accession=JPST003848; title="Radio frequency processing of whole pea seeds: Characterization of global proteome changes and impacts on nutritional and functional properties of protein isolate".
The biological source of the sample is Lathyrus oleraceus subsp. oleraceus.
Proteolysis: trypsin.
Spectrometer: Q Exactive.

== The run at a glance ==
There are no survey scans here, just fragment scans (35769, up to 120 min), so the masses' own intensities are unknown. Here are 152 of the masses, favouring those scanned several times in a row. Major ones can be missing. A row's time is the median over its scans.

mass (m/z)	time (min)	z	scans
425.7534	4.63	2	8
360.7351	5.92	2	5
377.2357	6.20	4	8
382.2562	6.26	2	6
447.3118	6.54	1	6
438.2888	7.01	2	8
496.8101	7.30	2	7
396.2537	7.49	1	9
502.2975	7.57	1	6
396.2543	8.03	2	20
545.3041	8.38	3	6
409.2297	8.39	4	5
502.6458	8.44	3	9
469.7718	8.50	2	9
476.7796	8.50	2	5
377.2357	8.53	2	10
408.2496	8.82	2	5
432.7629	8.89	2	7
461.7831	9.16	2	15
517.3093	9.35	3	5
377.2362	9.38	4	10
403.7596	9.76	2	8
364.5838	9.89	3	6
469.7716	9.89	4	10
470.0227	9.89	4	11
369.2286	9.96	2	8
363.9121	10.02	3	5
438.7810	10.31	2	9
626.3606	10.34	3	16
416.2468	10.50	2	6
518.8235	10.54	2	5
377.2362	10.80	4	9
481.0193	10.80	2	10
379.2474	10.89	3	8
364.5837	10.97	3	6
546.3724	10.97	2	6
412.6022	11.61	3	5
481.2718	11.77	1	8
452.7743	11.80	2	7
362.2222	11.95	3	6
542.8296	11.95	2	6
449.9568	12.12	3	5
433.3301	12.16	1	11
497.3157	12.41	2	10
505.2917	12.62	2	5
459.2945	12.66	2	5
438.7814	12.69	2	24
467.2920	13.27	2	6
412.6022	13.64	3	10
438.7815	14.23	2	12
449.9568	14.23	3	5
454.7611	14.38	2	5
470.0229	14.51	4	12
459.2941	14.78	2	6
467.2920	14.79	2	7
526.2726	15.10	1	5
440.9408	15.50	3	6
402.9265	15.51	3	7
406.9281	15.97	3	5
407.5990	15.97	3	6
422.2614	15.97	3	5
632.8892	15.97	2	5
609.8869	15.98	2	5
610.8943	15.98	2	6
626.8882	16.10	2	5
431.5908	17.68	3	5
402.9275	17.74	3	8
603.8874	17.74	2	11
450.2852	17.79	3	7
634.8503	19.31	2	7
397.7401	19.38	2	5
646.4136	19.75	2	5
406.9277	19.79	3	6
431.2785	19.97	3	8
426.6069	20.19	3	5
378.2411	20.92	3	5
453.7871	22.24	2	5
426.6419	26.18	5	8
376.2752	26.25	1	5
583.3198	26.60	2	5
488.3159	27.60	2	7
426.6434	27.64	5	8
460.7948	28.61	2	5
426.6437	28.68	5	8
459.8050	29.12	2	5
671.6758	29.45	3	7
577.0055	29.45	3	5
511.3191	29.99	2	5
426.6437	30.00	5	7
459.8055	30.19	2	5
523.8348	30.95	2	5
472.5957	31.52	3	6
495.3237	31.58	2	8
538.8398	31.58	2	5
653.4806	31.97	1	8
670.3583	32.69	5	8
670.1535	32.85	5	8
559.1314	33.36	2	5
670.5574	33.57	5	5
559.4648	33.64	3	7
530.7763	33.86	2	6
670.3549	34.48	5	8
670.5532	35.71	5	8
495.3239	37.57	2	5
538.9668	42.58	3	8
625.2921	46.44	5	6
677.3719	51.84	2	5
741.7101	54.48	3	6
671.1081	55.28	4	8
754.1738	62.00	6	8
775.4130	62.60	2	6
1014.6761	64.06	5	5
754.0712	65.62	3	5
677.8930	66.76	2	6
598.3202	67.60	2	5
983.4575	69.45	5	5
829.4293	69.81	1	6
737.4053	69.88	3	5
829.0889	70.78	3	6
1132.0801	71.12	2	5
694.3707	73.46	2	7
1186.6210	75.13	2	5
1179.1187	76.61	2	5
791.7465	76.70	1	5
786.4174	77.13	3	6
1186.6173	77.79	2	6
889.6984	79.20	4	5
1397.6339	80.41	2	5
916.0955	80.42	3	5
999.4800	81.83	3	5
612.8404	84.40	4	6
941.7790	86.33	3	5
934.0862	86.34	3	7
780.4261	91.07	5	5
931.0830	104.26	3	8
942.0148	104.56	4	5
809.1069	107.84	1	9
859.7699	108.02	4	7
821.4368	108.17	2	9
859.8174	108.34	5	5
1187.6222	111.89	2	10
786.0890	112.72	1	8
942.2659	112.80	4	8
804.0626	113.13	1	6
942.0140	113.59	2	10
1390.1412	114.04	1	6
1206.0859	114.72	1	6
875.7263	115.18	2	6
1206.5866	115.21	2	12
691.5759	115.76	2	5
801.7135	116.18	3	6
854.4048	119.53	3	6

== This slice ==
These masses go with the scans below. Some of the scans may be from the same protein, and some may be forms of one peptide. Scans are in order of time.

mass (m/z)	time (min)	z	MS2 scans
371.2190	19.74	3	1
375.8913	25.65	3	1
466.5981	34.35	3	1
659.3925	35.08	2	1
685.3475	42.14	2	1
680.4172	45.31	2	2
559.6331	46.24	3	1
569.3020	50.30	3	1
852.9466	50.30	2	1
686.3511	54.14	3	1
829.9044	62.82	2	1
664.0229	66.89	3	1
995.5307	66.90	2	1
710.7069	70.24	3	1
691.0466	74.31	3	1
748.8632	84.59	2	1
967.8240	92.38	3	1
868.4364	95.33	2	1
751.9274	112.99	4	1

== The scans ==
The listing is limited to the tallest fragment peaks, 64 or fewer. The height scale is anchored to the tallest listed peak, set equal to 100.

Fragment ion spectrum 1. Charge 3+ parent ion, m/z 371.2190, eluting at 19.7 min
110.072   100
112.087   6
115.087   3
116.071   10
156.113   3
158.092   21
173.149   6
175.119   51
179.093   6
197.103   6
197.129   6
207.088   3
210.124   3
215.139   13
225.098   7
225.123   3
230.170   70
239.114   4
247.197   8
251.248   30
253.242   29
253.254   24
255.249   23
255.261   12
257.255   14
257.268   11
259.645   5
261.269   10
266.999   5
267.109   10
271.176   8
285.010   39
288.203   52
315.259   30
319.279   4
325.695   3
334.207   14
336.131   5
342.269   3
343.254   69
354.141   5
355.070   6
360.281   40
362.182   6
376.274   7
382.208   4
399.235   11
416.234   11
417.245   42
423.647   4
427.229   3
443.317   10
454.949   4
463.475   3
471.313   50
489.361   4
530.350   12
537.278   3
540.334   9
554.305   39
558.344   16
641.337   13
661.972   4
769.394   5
Peak identities:
imm H 110.072
whole tag 230.170
b1 343.254
y2 288.203
y1 175.119
b2 471.313
y3 417.245
y4 554.305
a1 315.259
y1-NH3 158.092
b3 558.344
y5 641.337
a3 530.350
y3-H2O 399.235
int HE 267.109
a2 443.317
b3-H2O 540.334
y2-NH3 271.176
int SH 225.098
int SH-CO 197.103
imm R-NH3 112.087
int SHE 354.141
int SHE-H2O 336.131
y6 769.394
int HE-CO 239.114
int SH-H2O 207.088
y4-NH3 537.278
Peptide: [TMT6plex]-LQSHELR [firm, 99%]
Source protein: Uncharacterized protein (KIW84_057044, A0A9D4X273)

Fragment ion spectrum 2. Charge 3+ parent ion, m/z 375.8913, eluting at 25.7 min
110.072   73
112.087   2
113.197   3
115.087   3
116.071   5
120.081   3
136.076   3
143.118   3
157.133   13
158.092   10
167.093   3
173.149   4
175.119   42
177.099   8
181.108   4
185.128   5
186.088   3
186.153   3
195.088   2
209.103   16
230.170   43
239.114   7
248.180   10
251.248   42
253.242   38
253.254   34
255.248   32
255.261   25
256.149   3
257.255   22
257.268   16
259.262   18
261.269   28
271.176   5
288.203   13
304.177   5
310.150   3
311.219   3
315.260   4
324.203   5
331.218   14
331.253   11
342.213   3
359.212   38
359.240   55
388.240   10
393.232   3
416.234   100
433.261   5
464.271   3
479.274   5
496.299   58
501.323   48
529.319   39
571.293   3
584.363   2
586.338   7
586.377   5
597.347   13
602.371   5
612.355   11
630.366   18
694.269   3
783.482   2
Peak identities:
b2 416.234
imm H 110.072
y4 496.299
y3 359.240
a3 501.323
whole tag 230.170
y1 175.119
b3 529.319
b1 359.212
b4 630.366
int HA 209.103
a1 331.218
y2 288.203
y5 597.347
int AL-CO 157.133
b4-H2O 612.355
y1-NH3 158.092
a2 388.240
int TH 239.114
int AL 185.128
y2-NH3 271.176
a4 602.371
y4-NH3 479.274
int HA-CO 181.108
y3-NH3 342.213
int THA 310.150
imm R-NH3 112.087
Peptide: [TMT6plex]-EGITHALR [firm, 99%]
Source protein: glutamate--tRNA ligase (KIW84_064246, A0A9D4WDU0)

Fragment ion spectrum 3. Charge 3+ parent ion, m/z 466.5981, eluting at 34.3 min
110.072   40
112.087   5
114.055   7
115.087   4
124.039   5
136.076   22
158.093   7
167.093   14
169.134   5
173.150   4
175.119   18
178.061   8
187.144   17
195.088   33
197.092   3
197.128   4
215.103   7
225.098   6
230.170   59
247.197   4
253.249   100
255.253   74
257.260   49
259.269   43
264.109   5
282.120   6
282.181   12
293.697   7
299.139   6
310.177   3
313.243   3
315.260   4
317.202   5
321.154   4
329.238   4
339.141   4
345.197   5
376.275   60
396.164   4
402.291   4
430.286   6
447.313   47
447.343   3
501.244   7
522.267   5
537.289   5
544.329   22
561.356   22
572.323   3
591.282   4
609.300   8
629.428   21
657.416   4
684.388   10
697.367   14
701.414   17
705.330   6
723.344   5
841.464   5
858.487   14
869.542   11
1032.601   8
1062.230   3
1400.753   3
Peak identities:
whole tag 230.170
imm Y 136.076
y1 175.119
b4 701.414
y5 697.367
b4-NH3 684.388
b3^2 293.697
y3 501.244
y1-NH3 158.093
b2 430.286
imm R-NH3 112.087
b1 317.202
a2 402.291
y2-NH3 321.154
Peptide: [TMT6plex]-SLRDPVYYR [good, 90%]
Source protein: glutamate--tRNA ligase (KIW84_064246, A0A9D4WDU0)

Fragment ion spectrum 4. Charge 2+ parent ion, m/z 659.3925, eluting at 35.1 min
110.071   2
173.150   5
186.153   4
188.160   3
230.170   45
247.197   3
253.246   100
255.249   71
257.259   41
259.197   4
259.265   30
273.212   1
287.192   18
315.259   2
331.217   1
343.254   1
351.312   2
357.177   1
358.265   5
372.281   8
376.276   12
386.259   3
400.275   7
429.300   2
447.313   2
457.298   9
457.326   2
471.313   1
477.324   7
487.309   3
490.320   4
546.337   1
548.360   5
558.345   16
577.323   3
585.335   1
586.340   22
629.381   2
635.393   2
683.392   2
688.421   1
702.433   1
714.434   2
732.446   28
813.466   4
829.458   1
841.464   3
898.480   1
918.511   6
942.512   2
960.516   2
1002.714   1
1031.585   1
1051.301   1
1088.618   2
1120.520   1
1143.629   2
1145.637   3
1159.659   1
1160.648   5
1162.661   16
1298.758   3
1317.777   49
Peak identities:
parent 1317.777
whole tag 230.170
y5 732.446
b4 586.340
b1 287.192
a4 558.345
y1 376.276
b3 457.298
a2 372.281
y2 477.324
b2 400.275
y7 918.511
y1-H2O 358.265
y3 548.360
a1 259.197
a7 813.466
b7 841.464
b8 942.512
y4 635.393
y5-H2O 714.434
b5 683.392
a3 429.300
y8 1031.585
int PSAT 357.177
Peptide: [TMT6plex]-GLGEPSATK[TMT6plex] [firm, 99%]
Source protein: glutamate--tRNA ligase (KIW84_064246, A0A9D4WDU0)

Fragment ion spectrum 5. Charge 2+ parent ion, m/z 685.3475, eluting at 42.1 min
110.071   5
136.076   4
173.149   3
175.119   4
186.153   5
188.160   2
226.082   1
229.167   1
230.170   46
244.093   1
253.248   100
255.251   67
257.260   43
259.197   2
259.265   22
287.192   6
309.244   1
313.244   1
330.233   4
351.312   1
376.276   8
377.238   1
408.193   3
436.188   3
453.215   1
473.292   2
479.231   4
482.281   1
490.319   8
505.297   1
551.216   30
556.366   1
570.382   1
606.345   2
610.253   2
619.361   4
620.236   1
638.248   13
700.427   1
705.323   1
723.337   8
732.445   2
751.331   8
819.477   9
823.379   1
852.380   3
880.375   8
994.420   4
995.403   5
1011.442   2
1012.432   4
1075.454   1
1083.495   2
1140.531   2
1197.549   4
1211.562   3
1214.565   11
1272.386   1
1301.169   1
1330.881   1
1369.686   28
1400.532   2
Peak identities:
whole tag 230.170
b3 551.216
parent 1369.686
b4 638.248
y5 819.477
y1 376.276
b6 880.375
y2 490.319
b5 751.331
a5 723.337
b1 287.192
y3 619.361
b7 994.420
b2 436.188
a6 852.380
a2 408.193
y2-NH3 473.292
y4 732.445
a4 610.253
a1 259.197
y7 1083.495
b4-H2O 620.236
Peptide: [+229.1629]-GC[+45.9877]DSLENK[+229.1629] [good, 90%]
Source protein: NAD-dependent epimerase/dehydratase domain-containing protein (KIW84_076980, A0A9D4VZ76)

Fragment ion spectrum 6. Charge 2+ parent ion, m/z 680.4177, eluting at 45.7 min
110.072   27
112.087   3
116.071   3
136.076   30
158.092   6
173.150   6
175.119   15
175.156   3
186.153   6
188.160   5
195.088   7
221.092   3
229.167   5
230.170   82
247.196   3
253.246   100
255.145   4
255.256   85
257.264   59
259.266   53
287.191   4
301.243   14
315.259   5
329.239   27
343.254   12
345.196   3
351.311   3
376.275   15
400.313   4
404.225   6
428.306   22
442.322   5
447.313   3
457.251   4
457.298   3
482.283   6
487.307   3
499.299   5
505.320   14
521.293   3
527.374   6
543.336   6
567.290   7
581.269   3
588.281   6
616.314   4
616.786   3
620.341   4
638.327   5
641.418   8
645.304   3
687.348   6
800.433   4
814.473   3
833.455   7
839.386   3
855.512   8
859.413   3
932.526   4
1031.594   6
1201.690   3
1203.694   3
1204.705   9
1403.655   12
Peak identities:
whole tag 230.170
y1 376.275
b5 687.348
b6 800.433
b4 616.314
b1 287.191
y2 447.313
Peptide: [TMT6plex]-GEAEAIIAK[TMT6plex] [good, 85%]
Source protein: Band 7 domain-containing protein (KIW84_052216, A0A9D5AEM3)

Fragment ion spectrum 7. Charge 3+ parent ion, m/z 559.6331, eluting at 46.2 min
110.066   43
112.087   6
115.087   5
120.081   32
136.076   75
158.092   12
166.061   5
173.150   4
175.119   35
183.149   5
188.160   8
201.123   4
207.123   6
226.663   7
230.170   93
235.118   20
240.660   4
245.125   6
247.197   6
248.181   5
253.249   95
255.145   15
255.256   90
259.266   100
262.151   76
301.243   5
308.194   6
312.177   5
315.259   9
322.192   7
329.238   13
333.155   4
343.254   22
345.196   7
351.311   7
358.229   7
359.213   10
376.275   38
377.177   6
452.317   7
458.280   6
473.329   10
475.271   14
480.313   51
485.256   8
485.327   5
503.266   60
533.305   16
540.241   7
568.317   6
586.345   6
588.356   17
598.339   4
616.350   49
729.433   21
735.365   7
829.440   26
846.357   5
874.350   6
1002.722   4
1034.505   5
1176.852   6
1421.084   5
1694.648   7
Peak identities:
whole tag 230.170
imm Y 136.076
b2 480.313
y1 175.119
b5 829.440
b1 343.254
y5 533.305
y1-NH3 158.092
a1 315.259
y7 735.365
a2 452.317
b3^2 322.192
imm R-NH3 112.087
y10 1034.505
b2^2 240.660
Peptide: [TMT6plex]-LHYADLSDASSLR [good, 95%]
Source protein: GDP-mannose 4,6-dehydratase (KIW84_024501, A0A9D4YLQ8)

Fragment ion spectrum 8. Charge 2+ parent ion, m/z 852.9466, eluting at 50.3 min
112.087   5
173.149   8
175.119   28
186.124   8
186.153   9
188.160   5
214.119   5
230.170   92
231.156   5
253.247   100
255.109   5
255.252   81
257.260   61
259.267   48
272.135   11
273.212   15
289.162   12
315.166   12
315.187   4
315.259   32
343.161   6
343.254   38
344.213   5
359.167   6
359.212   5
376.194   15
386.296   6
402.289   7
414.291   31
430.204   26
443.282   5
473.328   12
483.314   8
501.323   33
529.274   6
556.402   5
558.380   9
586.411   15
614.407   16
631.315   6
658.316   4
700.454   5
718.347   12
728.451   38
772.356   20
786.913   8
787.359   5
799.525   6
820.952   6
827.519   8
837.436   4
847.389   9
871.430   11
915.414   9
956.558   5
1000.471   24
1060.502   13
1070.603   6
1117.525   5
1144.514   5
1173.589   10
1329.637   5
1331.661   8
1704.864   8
Peak identities:
whole tag 230.170
b1 343.254
a1 315.259
b2 414.291
y1 175.119
int ADRS 430.204
y3 376.194
y2 289.162
y2-NH3 272.135
y3-NH3 359.167
a2 386.296
imm R-NH3 112.087
Peptide: [TMT6plex]-LAIAMEEADRSNR [good, 90%]
Source protein: Interactor of constitutive active ROPs 3 (KIW84_076074, A0A9D4VY64)

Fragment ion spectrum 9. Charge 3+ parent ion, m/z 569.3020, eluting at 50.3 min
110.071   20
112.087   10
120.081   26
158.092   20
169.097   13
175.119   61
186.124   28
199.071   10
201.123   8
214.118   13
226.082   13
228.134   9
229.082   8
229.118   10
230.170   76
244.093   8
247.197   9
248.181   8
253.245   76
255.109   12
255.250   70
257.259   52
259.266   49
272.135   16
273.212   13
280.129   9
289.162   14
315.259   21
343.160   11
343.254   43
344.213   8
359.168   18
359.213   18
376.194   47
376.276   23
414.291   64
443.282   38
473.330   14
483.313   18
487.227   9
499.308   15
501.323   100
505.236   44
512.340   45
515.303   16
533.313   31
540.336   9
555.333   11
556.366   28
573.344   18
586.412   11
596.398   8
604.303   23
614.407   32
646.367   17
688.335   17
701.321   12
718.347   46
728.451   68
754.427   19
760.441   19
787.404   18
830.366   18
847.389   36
Peak identities:
whole tag 230.170
b2 414.291
y1 175.119
y3 376.194
b1 343.254
a1 315.259
y1-NH3 158.092
y3-NH3 359.168
y7-NH3 830.366
y2-NH3 272.135
y2 289.162
imm R-NH3 112.087
Peptide: [TMT6plex]-LAIAMEEADRSNR via the M+1 peak [firm, 99%]
Source protein: Interactor of constitutive active ROPs 3 (KIW84_076074, A0A9D4VY64)

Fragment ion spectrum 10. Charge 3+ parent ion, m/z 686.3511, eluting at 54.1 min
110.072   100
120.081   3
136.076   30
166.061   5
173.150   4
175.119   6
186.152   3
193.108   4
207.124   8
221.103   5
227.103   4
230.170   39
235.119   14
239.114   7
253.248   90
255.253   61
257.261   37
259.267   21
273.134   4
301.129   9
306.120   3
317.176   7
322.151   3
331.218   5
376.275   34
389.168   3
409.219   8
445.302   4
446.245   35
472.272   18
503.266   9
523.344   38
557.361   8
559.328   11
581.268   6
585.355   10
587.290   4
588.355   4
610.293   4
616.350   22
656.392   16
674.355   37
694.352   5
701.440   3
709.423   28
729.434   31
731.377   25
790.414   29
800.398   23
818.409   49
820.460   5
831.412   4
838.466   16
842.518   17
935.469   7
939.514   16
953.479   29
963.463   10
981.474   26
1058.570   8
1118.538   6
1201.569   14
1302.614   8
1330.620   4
Peak identities:
imm H 110.072
b6 818.409
whole tag 230.170
y2 523.344
b4 674.355
b2 446.245
y1 376.275
imm Y 136.076
a6 790.414
a7 953.479
y3 709.423
b7 981.474
b5 731.377
b6-H2O 800.398
y4 838.466
y5 939.514
b9-H2O 1201.569
b3 559.328
b7-H2O 963.463
int YH 301.129
y6-H2O 1058.570
int HT 239.114
b8 1118.538
int HT-H2O 221.103
y4-H2O 820.460
b1 331.218
b9^2 610.293
b10-H2O 1330.620
int YH-CO 273.134
imm F 120.081
Peptide: [TMT6plex]-TDIDGSYHTEWFK[TMT6plex] [firm, 99%]
Source protein: 6-phosphogluconate dehydrogenase, decarboxylating (KIW84_035858, A0A9D4Y793)

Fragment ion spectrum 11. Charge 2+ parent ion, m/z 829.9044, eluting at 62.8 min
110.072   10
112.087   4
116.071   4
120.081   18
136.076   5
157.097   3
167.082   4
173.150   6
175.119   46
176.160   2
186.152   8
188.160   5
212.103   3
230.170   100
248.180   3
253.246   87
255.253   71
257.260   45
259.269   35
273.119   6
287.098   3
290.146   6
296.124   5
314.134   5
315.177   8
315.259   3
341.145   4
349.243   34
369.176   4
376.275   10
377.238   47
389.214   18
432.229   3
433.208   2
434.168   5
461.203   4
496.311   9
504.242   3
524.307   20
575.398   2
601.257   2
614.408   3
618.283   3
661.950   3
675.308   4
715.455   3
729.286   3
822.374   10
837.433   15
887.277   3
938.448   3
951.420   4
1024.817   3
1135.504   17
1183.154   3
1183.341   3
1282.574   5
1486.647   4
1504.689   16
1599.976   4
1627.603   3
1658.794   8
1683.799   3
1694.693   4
Peak identities:
whole tag 230.170
b1 377.238
y1 175.119
a1 349.243
b2 524.307
y3 389.214
imm F 120.081
y10 1135.504
b5 837.433
y7 822.374
a2 496.311
parent 1658.794
y2-NH3 273.119
y2 290.146
int PSE-H2O 296.124
int PSE 314.134
y11 1282.574
int FGND 434.168
int FPSE 461.203
imm R-NH3 112.087
y8 951.420
y6 675.308
int GND 287.098
y5 618.283
y4 504.242
y5-NH3 601.257
Peptide: [TMT6plex]-FFPSEFGNDVDR [firm, 99%]
Source protein: Variant 3, Phenylcoumaran benzylic ether reductase Betv6 (KIW84_050533, A0A9D5A9G6)

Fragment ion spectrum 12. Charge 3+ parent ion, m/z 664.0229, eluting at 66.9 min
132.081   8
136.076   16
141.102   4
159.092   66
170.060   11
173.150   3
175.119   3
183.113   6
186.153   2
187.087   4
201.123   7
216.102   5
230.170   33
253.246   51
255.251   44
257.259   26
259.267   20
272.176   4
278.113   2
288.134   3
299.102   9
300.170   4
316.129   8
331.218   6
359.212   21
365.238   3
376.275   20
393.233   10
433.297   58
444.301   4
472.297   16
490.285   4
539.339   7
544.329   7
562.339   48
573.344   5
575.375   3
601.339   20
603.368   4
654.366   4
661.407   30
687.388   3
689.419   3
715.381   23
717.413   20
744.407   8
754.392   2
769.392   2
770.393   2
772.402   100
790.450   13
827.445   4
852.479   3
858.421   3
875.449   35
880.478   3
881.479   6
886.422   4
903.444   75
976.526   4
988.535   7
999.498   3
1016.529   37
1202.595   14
Peak identities:
whole tag 230.170
y1 376.275
b4 717.413
imm Y 136.076
b1 393.233
y2 539.339
b3 603.368
b2 490.285
b6-NH3 976.526
y3 654.366
b5 880.478
a4 689.419
a5 852.479
a3 575.375
a1 365.238
y4 769.392
Peptide: [TMT6plex]-YPINYIEVDDYK[TMT6plex] [good, 90%]
Source protein: NAD-dependent epimerase/dehydratase domain-containing protein (KIW84_076980, A0A9D4VZ76)

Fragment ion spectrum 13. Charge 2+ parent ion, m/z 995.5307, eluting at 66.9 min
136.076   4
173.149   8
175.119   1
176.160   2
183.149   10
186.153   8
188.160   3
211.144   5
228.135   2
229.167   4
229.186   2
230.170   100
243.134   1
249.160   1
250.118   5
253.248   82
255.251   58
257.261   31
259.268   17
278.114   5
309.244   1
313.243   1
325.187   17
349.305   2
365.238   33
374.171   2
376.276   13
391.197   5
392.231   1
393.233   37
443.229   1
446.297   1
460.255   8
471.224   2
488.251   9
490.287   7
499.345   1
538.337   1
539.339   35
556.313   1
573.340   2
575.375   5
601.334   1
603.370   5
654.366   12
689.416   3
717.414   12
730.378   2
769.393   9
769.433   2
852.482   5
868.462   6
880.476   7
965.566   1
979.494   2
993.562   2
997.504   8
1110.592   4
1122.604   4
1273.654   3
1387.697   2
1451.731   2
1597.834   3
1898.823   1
The same neutral mass as scan 12, in a different charge state and at about the same time. Recurring here: scan 12's b2, b3, b4, b5, y1, y2, y3 and y4.
Peak identities:
whole tag 230.170
b1 393.233
y2 539.339
a1 365.238
int PIN 325.187
y1 376.276
b4 717.414
y3 654.366
int PINY 488.251
y4 769.393
y6 997.504
b2 490.287
b5 880.476
y5 868.462
a3 575.375
b3 603.370
a5 852.482
int INY 391.197
y7 1110.592
b7 1122.604
imm Y 136.076
a4 689.416
y8 1273.654
y11 1597.834
y9 1387.697
b10 1451.731
b6 993.562
y6-H2O 979.494
int PINYIE 730.378
int PINYI 601.334
a6 965.566
Peptide: [TMT6plex]-YPINYIEVDDYK[TMT6plex] [firm, 99%]
Source protein: NAD-dependent epimerase/dehydratase domain-containing protein (KIW84_076980, A0A9D4VZ76)

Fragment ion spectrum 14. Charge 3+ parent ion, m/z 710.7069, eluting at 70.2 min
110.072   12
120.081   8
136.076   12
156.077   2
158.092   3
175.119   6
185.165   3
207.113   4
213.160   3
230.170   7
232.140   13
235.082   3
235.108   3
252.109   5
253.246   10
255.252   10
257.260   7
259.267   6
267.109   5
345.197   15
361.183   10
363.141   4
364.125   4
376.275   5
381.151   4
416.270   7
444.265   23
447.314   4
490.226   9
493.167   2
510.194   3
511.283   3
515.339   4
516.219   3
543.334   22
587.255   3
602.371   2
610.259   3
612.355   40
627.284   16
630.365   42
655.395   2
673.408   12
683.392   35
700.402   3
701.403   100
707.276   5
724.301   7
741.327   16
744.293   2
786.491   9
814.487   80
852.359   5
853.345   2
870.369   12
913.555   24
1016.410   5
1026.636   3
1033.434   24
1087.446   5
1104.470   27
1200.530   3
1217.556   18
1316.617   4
Peak identities:
b5 701.403
b6 814.487
b4 630.365
b4-H2O 612.355
b5-H2O 683.392
y9 1104.470
y8 1033.434
b7 913.555
b2 444.265
b3 543.334
y10 1217.556
y5 627.284
y6 741.327
b1 345.197
y2 232.140
imm Y 136.076
y7 870.369
a5 673.408
imm H 110.072
y3 361.183
y4 490.226
a6 786.491
whole tag 230.170
y6-NH3 724.301
a2 416.270
y1 175.119
int NH 252.109
y8-NH3 1016.410
int HE 267.109
y7-H2O 852.359
y9-NH3 1087.446
int ENH 381.151
y11 1316.617
int AY-CO 207.113
a3 515.339
int ENH-H2O 363.141
int LV-CO 185.165
y10-NH3 1200.530
b8 1026.636
y1-NH3 158.092
int LV 213.160
int ENHE 510.194
int AY 235.108
y5-NH3 610.259
a4 602.371
y7-NH3 853.345
Peptide: [TMT6plex]-DVVSALVLAYENHEEGR [firm, 99%]
Source protein: NAD-dependent epimerase/dehydratase domain-containing protein (KIW84_076980, A0A9D4VZ76)

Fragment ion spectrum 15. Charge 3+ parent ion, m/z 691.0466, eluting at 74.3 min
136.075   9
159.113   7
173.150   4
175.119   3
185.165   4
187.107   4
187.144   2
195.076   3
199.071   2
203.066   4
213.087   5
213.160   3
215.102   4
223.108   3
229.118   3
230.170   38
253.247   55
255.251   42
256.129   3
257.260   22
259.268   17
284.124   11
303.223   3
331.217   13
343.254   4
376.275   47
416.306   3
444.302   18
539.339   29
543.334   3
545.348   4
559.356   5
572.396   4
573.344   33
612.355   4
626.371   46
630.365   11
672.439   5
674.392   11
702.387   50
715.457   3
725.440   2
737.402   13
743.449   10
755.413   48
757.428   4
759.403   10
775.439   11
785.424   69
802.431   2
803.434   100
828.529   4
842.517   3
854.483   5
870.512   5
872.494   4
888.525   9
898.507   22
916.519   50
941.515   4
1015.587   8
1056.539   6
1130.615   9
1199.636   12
Peak identities:
b5 803.434
b5-H2O 785.424
b6 916.519
b4 702.387
y4 755.413
y1 376.275
y3 626.371
whole tag 230.170
b3 573.344
y2 539.339
b6-H2O 898.507
b2 444.302
b1 331.217
y4-H2O 737.402
b9-H2O 1199.636
a5 775.439
a4 674.392
imm Y 136.075
a6 888.525
b8 1130.615
b7 1015.587
int SV-CO 159.113
y7 1056.539
y5 854.483
int DS 203.066
int VD 215.102
a3 545.348
y6 941.515
int SV 187.107
int LV-CO 185.165
a1 303.223
int LV 213.160
int VE 229.118
a2 416.306
Peptide: [TMT6plex]-TIEETLVDSVESYK[TMT6plex] [firm, 99%]
Source protein: NAD-dependent epimerase/dehydratase domain-containing protein (KIW84_076980, A0A9D4VZ76)

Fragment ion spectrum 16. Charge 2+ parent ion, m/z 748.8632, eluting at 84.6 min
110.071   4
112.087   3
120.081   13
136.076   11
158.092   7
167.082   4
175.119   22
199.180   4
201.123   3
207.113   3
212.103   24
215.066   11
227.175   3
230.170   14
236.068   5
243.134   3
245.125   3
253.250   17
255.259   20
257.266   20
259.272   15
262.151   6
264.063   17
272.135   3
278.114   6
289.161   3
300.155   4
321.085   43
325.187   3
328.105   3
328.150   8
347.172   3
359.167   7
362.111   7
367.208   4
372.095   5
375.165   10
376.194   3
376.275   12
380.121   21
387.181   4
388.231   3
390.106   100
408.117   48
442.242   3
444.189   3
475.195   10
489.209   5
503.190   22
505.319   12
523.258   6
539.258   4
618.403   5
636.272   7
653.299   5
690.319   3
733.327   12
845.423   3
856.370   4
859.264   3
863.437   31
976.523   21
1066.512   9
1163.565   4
Peak identities: nothing assigned
Peptide: none found

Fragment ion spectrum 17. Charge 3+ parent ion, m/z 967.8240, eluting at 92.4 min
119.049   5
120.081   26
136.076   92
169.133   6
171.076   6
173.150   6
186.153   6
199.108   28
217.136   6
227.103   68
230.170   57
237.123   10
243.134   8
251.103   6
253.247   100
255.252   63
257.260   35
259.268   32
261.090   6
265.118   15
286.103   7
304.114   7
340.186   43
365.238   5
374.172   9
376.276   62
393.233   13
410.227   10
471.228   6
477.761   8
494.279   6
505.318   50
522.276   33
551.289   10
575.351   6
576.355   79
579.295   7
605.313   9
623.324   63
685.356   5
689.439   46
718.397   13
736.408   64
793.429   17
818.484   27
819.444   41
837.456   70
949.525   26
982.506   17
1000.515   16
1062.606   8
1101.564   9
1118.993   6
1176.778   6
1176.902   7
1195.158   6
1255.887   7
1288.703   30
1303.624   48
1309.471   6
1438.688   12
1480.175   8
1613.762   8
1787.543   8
Peak identities:
imm Y 136.076
y3 576.355
b5 837.456
int PE 227.103
b4 736.408
b3 623.324
y1 376.276
whole tag 230.170
y2 505.318
b9 1303.624
y4 689.439
int PEL 340.186
b5-H2O 819.444
b2 522.276
y9 1288.703
int PE-CO 199.108
y5 818.484
y6 949.525
imm F 120.081
b6-H2O 982.506
b6 1000.515
int TY 265.118
b1 393.233
int TY-CO 237.123
b3-H2O 605.313
int FPE 374.172
b7 1101.564
y7 1062.606
b11 1613.762
int EL 243.134
int TSD-H2O 286.103
int TSD 304.114
int PELM 471.228
int ME 261.090
a2 494.279
a1 365.238
Peptide: [TMT6plex]-YETITYTSDYFPELMELAEK[TMT6plex] [firm, 99%]
Source protein: glutamate--tRNA ligase (KIW84_064246, A0A9D4WDU0)

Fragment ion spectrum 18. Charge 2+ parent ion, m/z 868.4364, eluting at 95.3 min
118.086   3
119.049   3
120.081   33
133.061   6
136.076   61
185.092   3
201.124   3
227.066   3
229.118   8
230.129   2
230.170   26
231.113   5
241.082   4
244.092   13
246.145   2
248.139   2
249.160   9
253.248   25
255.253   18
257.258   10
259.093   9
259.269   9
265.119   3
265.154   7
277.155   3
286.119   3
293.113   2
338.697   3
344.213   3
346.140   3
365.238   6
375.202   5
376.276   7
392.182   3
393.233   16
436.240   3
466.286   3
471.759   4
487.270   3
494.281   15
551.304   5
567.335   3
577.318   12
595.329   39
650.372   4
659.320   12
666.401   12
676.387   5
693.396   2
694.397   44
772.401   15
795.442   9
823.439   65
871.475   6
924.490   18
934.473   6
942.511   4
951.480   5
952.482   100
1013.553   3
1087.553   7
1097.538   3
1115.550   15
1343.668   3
Peak identities:
b6 952.482
b5 823.439
imm Y 136.076
b4 694.397
b3 595.329
imm F 120.081
whole tag 230.170
a6 924.490
b1 393.233
b2 494.281
b7 1115.550
int DQ 244.092
b3-H2O 577.318
a4 666.401
int EE 259.093
a5 795.442
int YL-CO 249.160
int VE 229.118
a7 1087.553
y2 265.154
b6-H2O 934.473
a1 365.238
b4-H2O 676.387
y3-H2O 375.202
int EE-H2O 241.082
b7-H2O 1097.538
int YLD 392.182
a3 567.335
b9 1343.668
y1 118.086
int TV 201.124
int YL 277.155
a2 466.286
int EY-CO 265.119
int EY 293.113
Peptide: [TMT6plex]-YTTVEEYLDQFV [firm, 99%]
Source protein: Variant 3, Phenylcoumaran benzylic ether reductase Betv6 (KIW84_050533, A0A9D5A9G6)

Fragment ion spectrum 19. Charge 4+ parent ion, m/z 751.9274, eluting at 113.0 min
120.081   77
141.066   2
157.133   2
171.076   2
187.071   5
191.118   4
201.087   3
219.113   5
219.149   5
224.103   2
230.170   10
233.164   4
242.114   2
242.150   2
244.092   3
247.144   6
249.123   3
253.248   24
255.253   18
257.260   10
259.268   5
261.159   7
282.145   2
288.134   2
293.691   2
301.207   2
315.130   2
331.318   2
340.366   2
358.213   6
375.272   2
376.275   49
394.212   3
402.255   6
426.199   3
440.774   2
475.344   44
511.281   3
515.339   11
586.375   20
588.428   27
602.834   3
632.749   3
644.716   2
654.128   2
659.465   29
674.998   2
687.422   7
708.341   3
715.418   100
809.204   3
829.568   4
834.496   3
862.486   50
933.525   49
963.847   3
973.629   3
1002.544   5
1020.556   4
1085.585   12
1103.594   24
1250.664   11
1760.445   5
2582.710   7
Peak identities:
b5 715.418
imm F 120.081
b6 862.486
b7 933.525
y1 376.275
y2 475.344
y4 659.465
y3 588.428
b9-H2O 1103.594
b4 586.375
b10-H2O 1250.664
b3 515.339
whole tag 230.170
int FI 261.159
a5 687.422
int FV 247.144
b2 402.255
int FV-CO 219.149
int GE 187.071
int FA 219.113
b8-H2O 1002.544
int FA-CO 191.118
int FI-CO 233.164
y6 829.568
b8 1020.556
y8 973.629
a6 834.496
int GEG 244.092
int FVF 394.212
int AE 201.087
int TF 249.123
int AGEG 315.130
int GLA 242.150
b1 301.207
Peptide: [TMT6plex]-ATLAEFASTFIFVFAGEGSGLALVK[TMT6plex] [firm, 99%]
Source protein: Probable aquaporin TIP-type (KIW84_013311, A0A9D5GXV7)

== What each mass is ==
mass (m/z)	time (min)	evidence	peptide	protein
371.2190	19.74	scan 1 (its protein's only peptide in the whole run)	[TMT6plex]-LQSHELR	Uncharacterized protein (A0A9D4X273) (rests on one peptide)
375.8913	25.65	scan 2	[TMT6plex]-EGITHALR	glutamate--tRNA ligase (A0A9D4WDU0)
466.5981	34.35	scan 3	[TMT6plex]-SLRDPVYYR	glutamate--tRNA ligase (A0A9D4WDU0)
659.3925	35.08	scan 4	[TMT6plex]-GLGEPSATK[TMT6plex]	glutamate--tRNA ligase (A0A9D4WDU0)
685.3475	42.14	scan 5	[+229.1629]-GC[+45.9877]DSLENK[+229.1629]	NAD-dependent epimerase/dehydratase domain-containing protein (A0A9D4VZ76)
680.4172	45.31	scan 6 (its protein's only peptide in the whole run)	[TMT6plex]-GEAEAIIAK[TMT6plex]	Band 7 domain-containing protein (A0A9D5AEM3) (rests on one peptide)
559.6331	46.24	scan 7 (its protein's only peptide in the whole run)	[TMT6plex]-LHYADLSDASSLR	GDP-mannose 4,6-dehydratase (A0A9D4YLQ8) (rests on one peptide)
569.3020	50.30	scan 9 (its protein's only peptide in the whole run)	[TMT6plex]-LAIAMEEADRSNR via the M+1 peak	Interactor of constitutive active ROPs 3 (A0A9D4VY64) (rests on one peptide)
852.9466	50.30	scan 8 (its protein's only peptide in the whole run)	[TMT6plex]-LAIAMEEADRSNR	Interactor of constitutive active ROPs 3 (A0A9D4VY64) (rests on one peptide)
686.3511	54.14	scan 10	[TMT6plex]-TDIDGSYHTEWFK[TMT6plex]	6-phosphogluconate dehydrogenase, decarboxylating (A0A9D4Y793)
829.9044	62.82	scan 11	[TMT6plex]-FFPSEFGNDVDR	Variant 3, Phenylcoumaran benzylic ether reductase Betv6 (A0A9D5A9G6)
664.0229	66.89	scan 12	[TMT6plex]-YPINYIEVDDYK[TMT6plex]	NAD-dependent epimerase/dehydratase domain-containing protein (A0A9D4VZ76)
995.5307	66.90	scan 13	[TMT6plex]-YPINYIEVDDYK[TMT6plex]	NAD-dependent epimerase/dehydratase domain-containing protein (A0A9D4VZ76)
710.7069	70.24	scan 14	[TMT6plex]-DVVSALVLAYENHEEGR	NAD-dependent epimerase/dehydratase domain-containing protein (A0A9D4VZ76)
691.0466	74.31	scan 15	[TMT6plex]-TIEETLVDSVESYK[TMT6plex]	NAD-dependent epimerase/dehydratase domain-containing protein (A0A9D4VZ76)
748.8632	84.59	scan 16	not assigned	-
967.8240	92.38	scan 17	[TMT6plex]-YETITYTSDYFPELMELAEK[TMT6plex]	glutamate--tRNA ligase (A0A9D4WDU0)
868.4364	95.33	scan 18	[TMT6plex]-YTTVEEYLDQFV	Variant 3, Phenylcoumaran benzylic ether reductase Betv6 (A0A9D5A9G6)
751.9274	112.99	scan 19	[TMT6plex]-ATLAEFASTFIFVFAGEGSGLALVK[TMT6plex]	Probable aquaporin TIP-type (A0A9D5GXV7)

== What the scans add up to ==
- Scans 2, 3, 4 and 17: 4 peptides of glutamate--tRNA ligase (KIW84_064246, A0A9D4WDU0). These scans cover residues 175-183, 290-309, 377-385 and 415-422 of its 733 residues.
- Scans 5, 12, 13, 14 and 15: 4 peptides of NAD-dependent epimerase/dehydratase domain-containing protein (KIW84_076980, A0A9D4VZ76). These scans cover residues 216-223, 232-248, 274-285 and 301-314 of its 324 residues.
- Scans 11 and 18: 2 peptides of Variant 3, Phenylcoumaran benzylic ether reductase Betv6 (KIW84_050533, A0A9D5A9G6). These scans cover residues 108-119 and 299-310 of its 310 residues.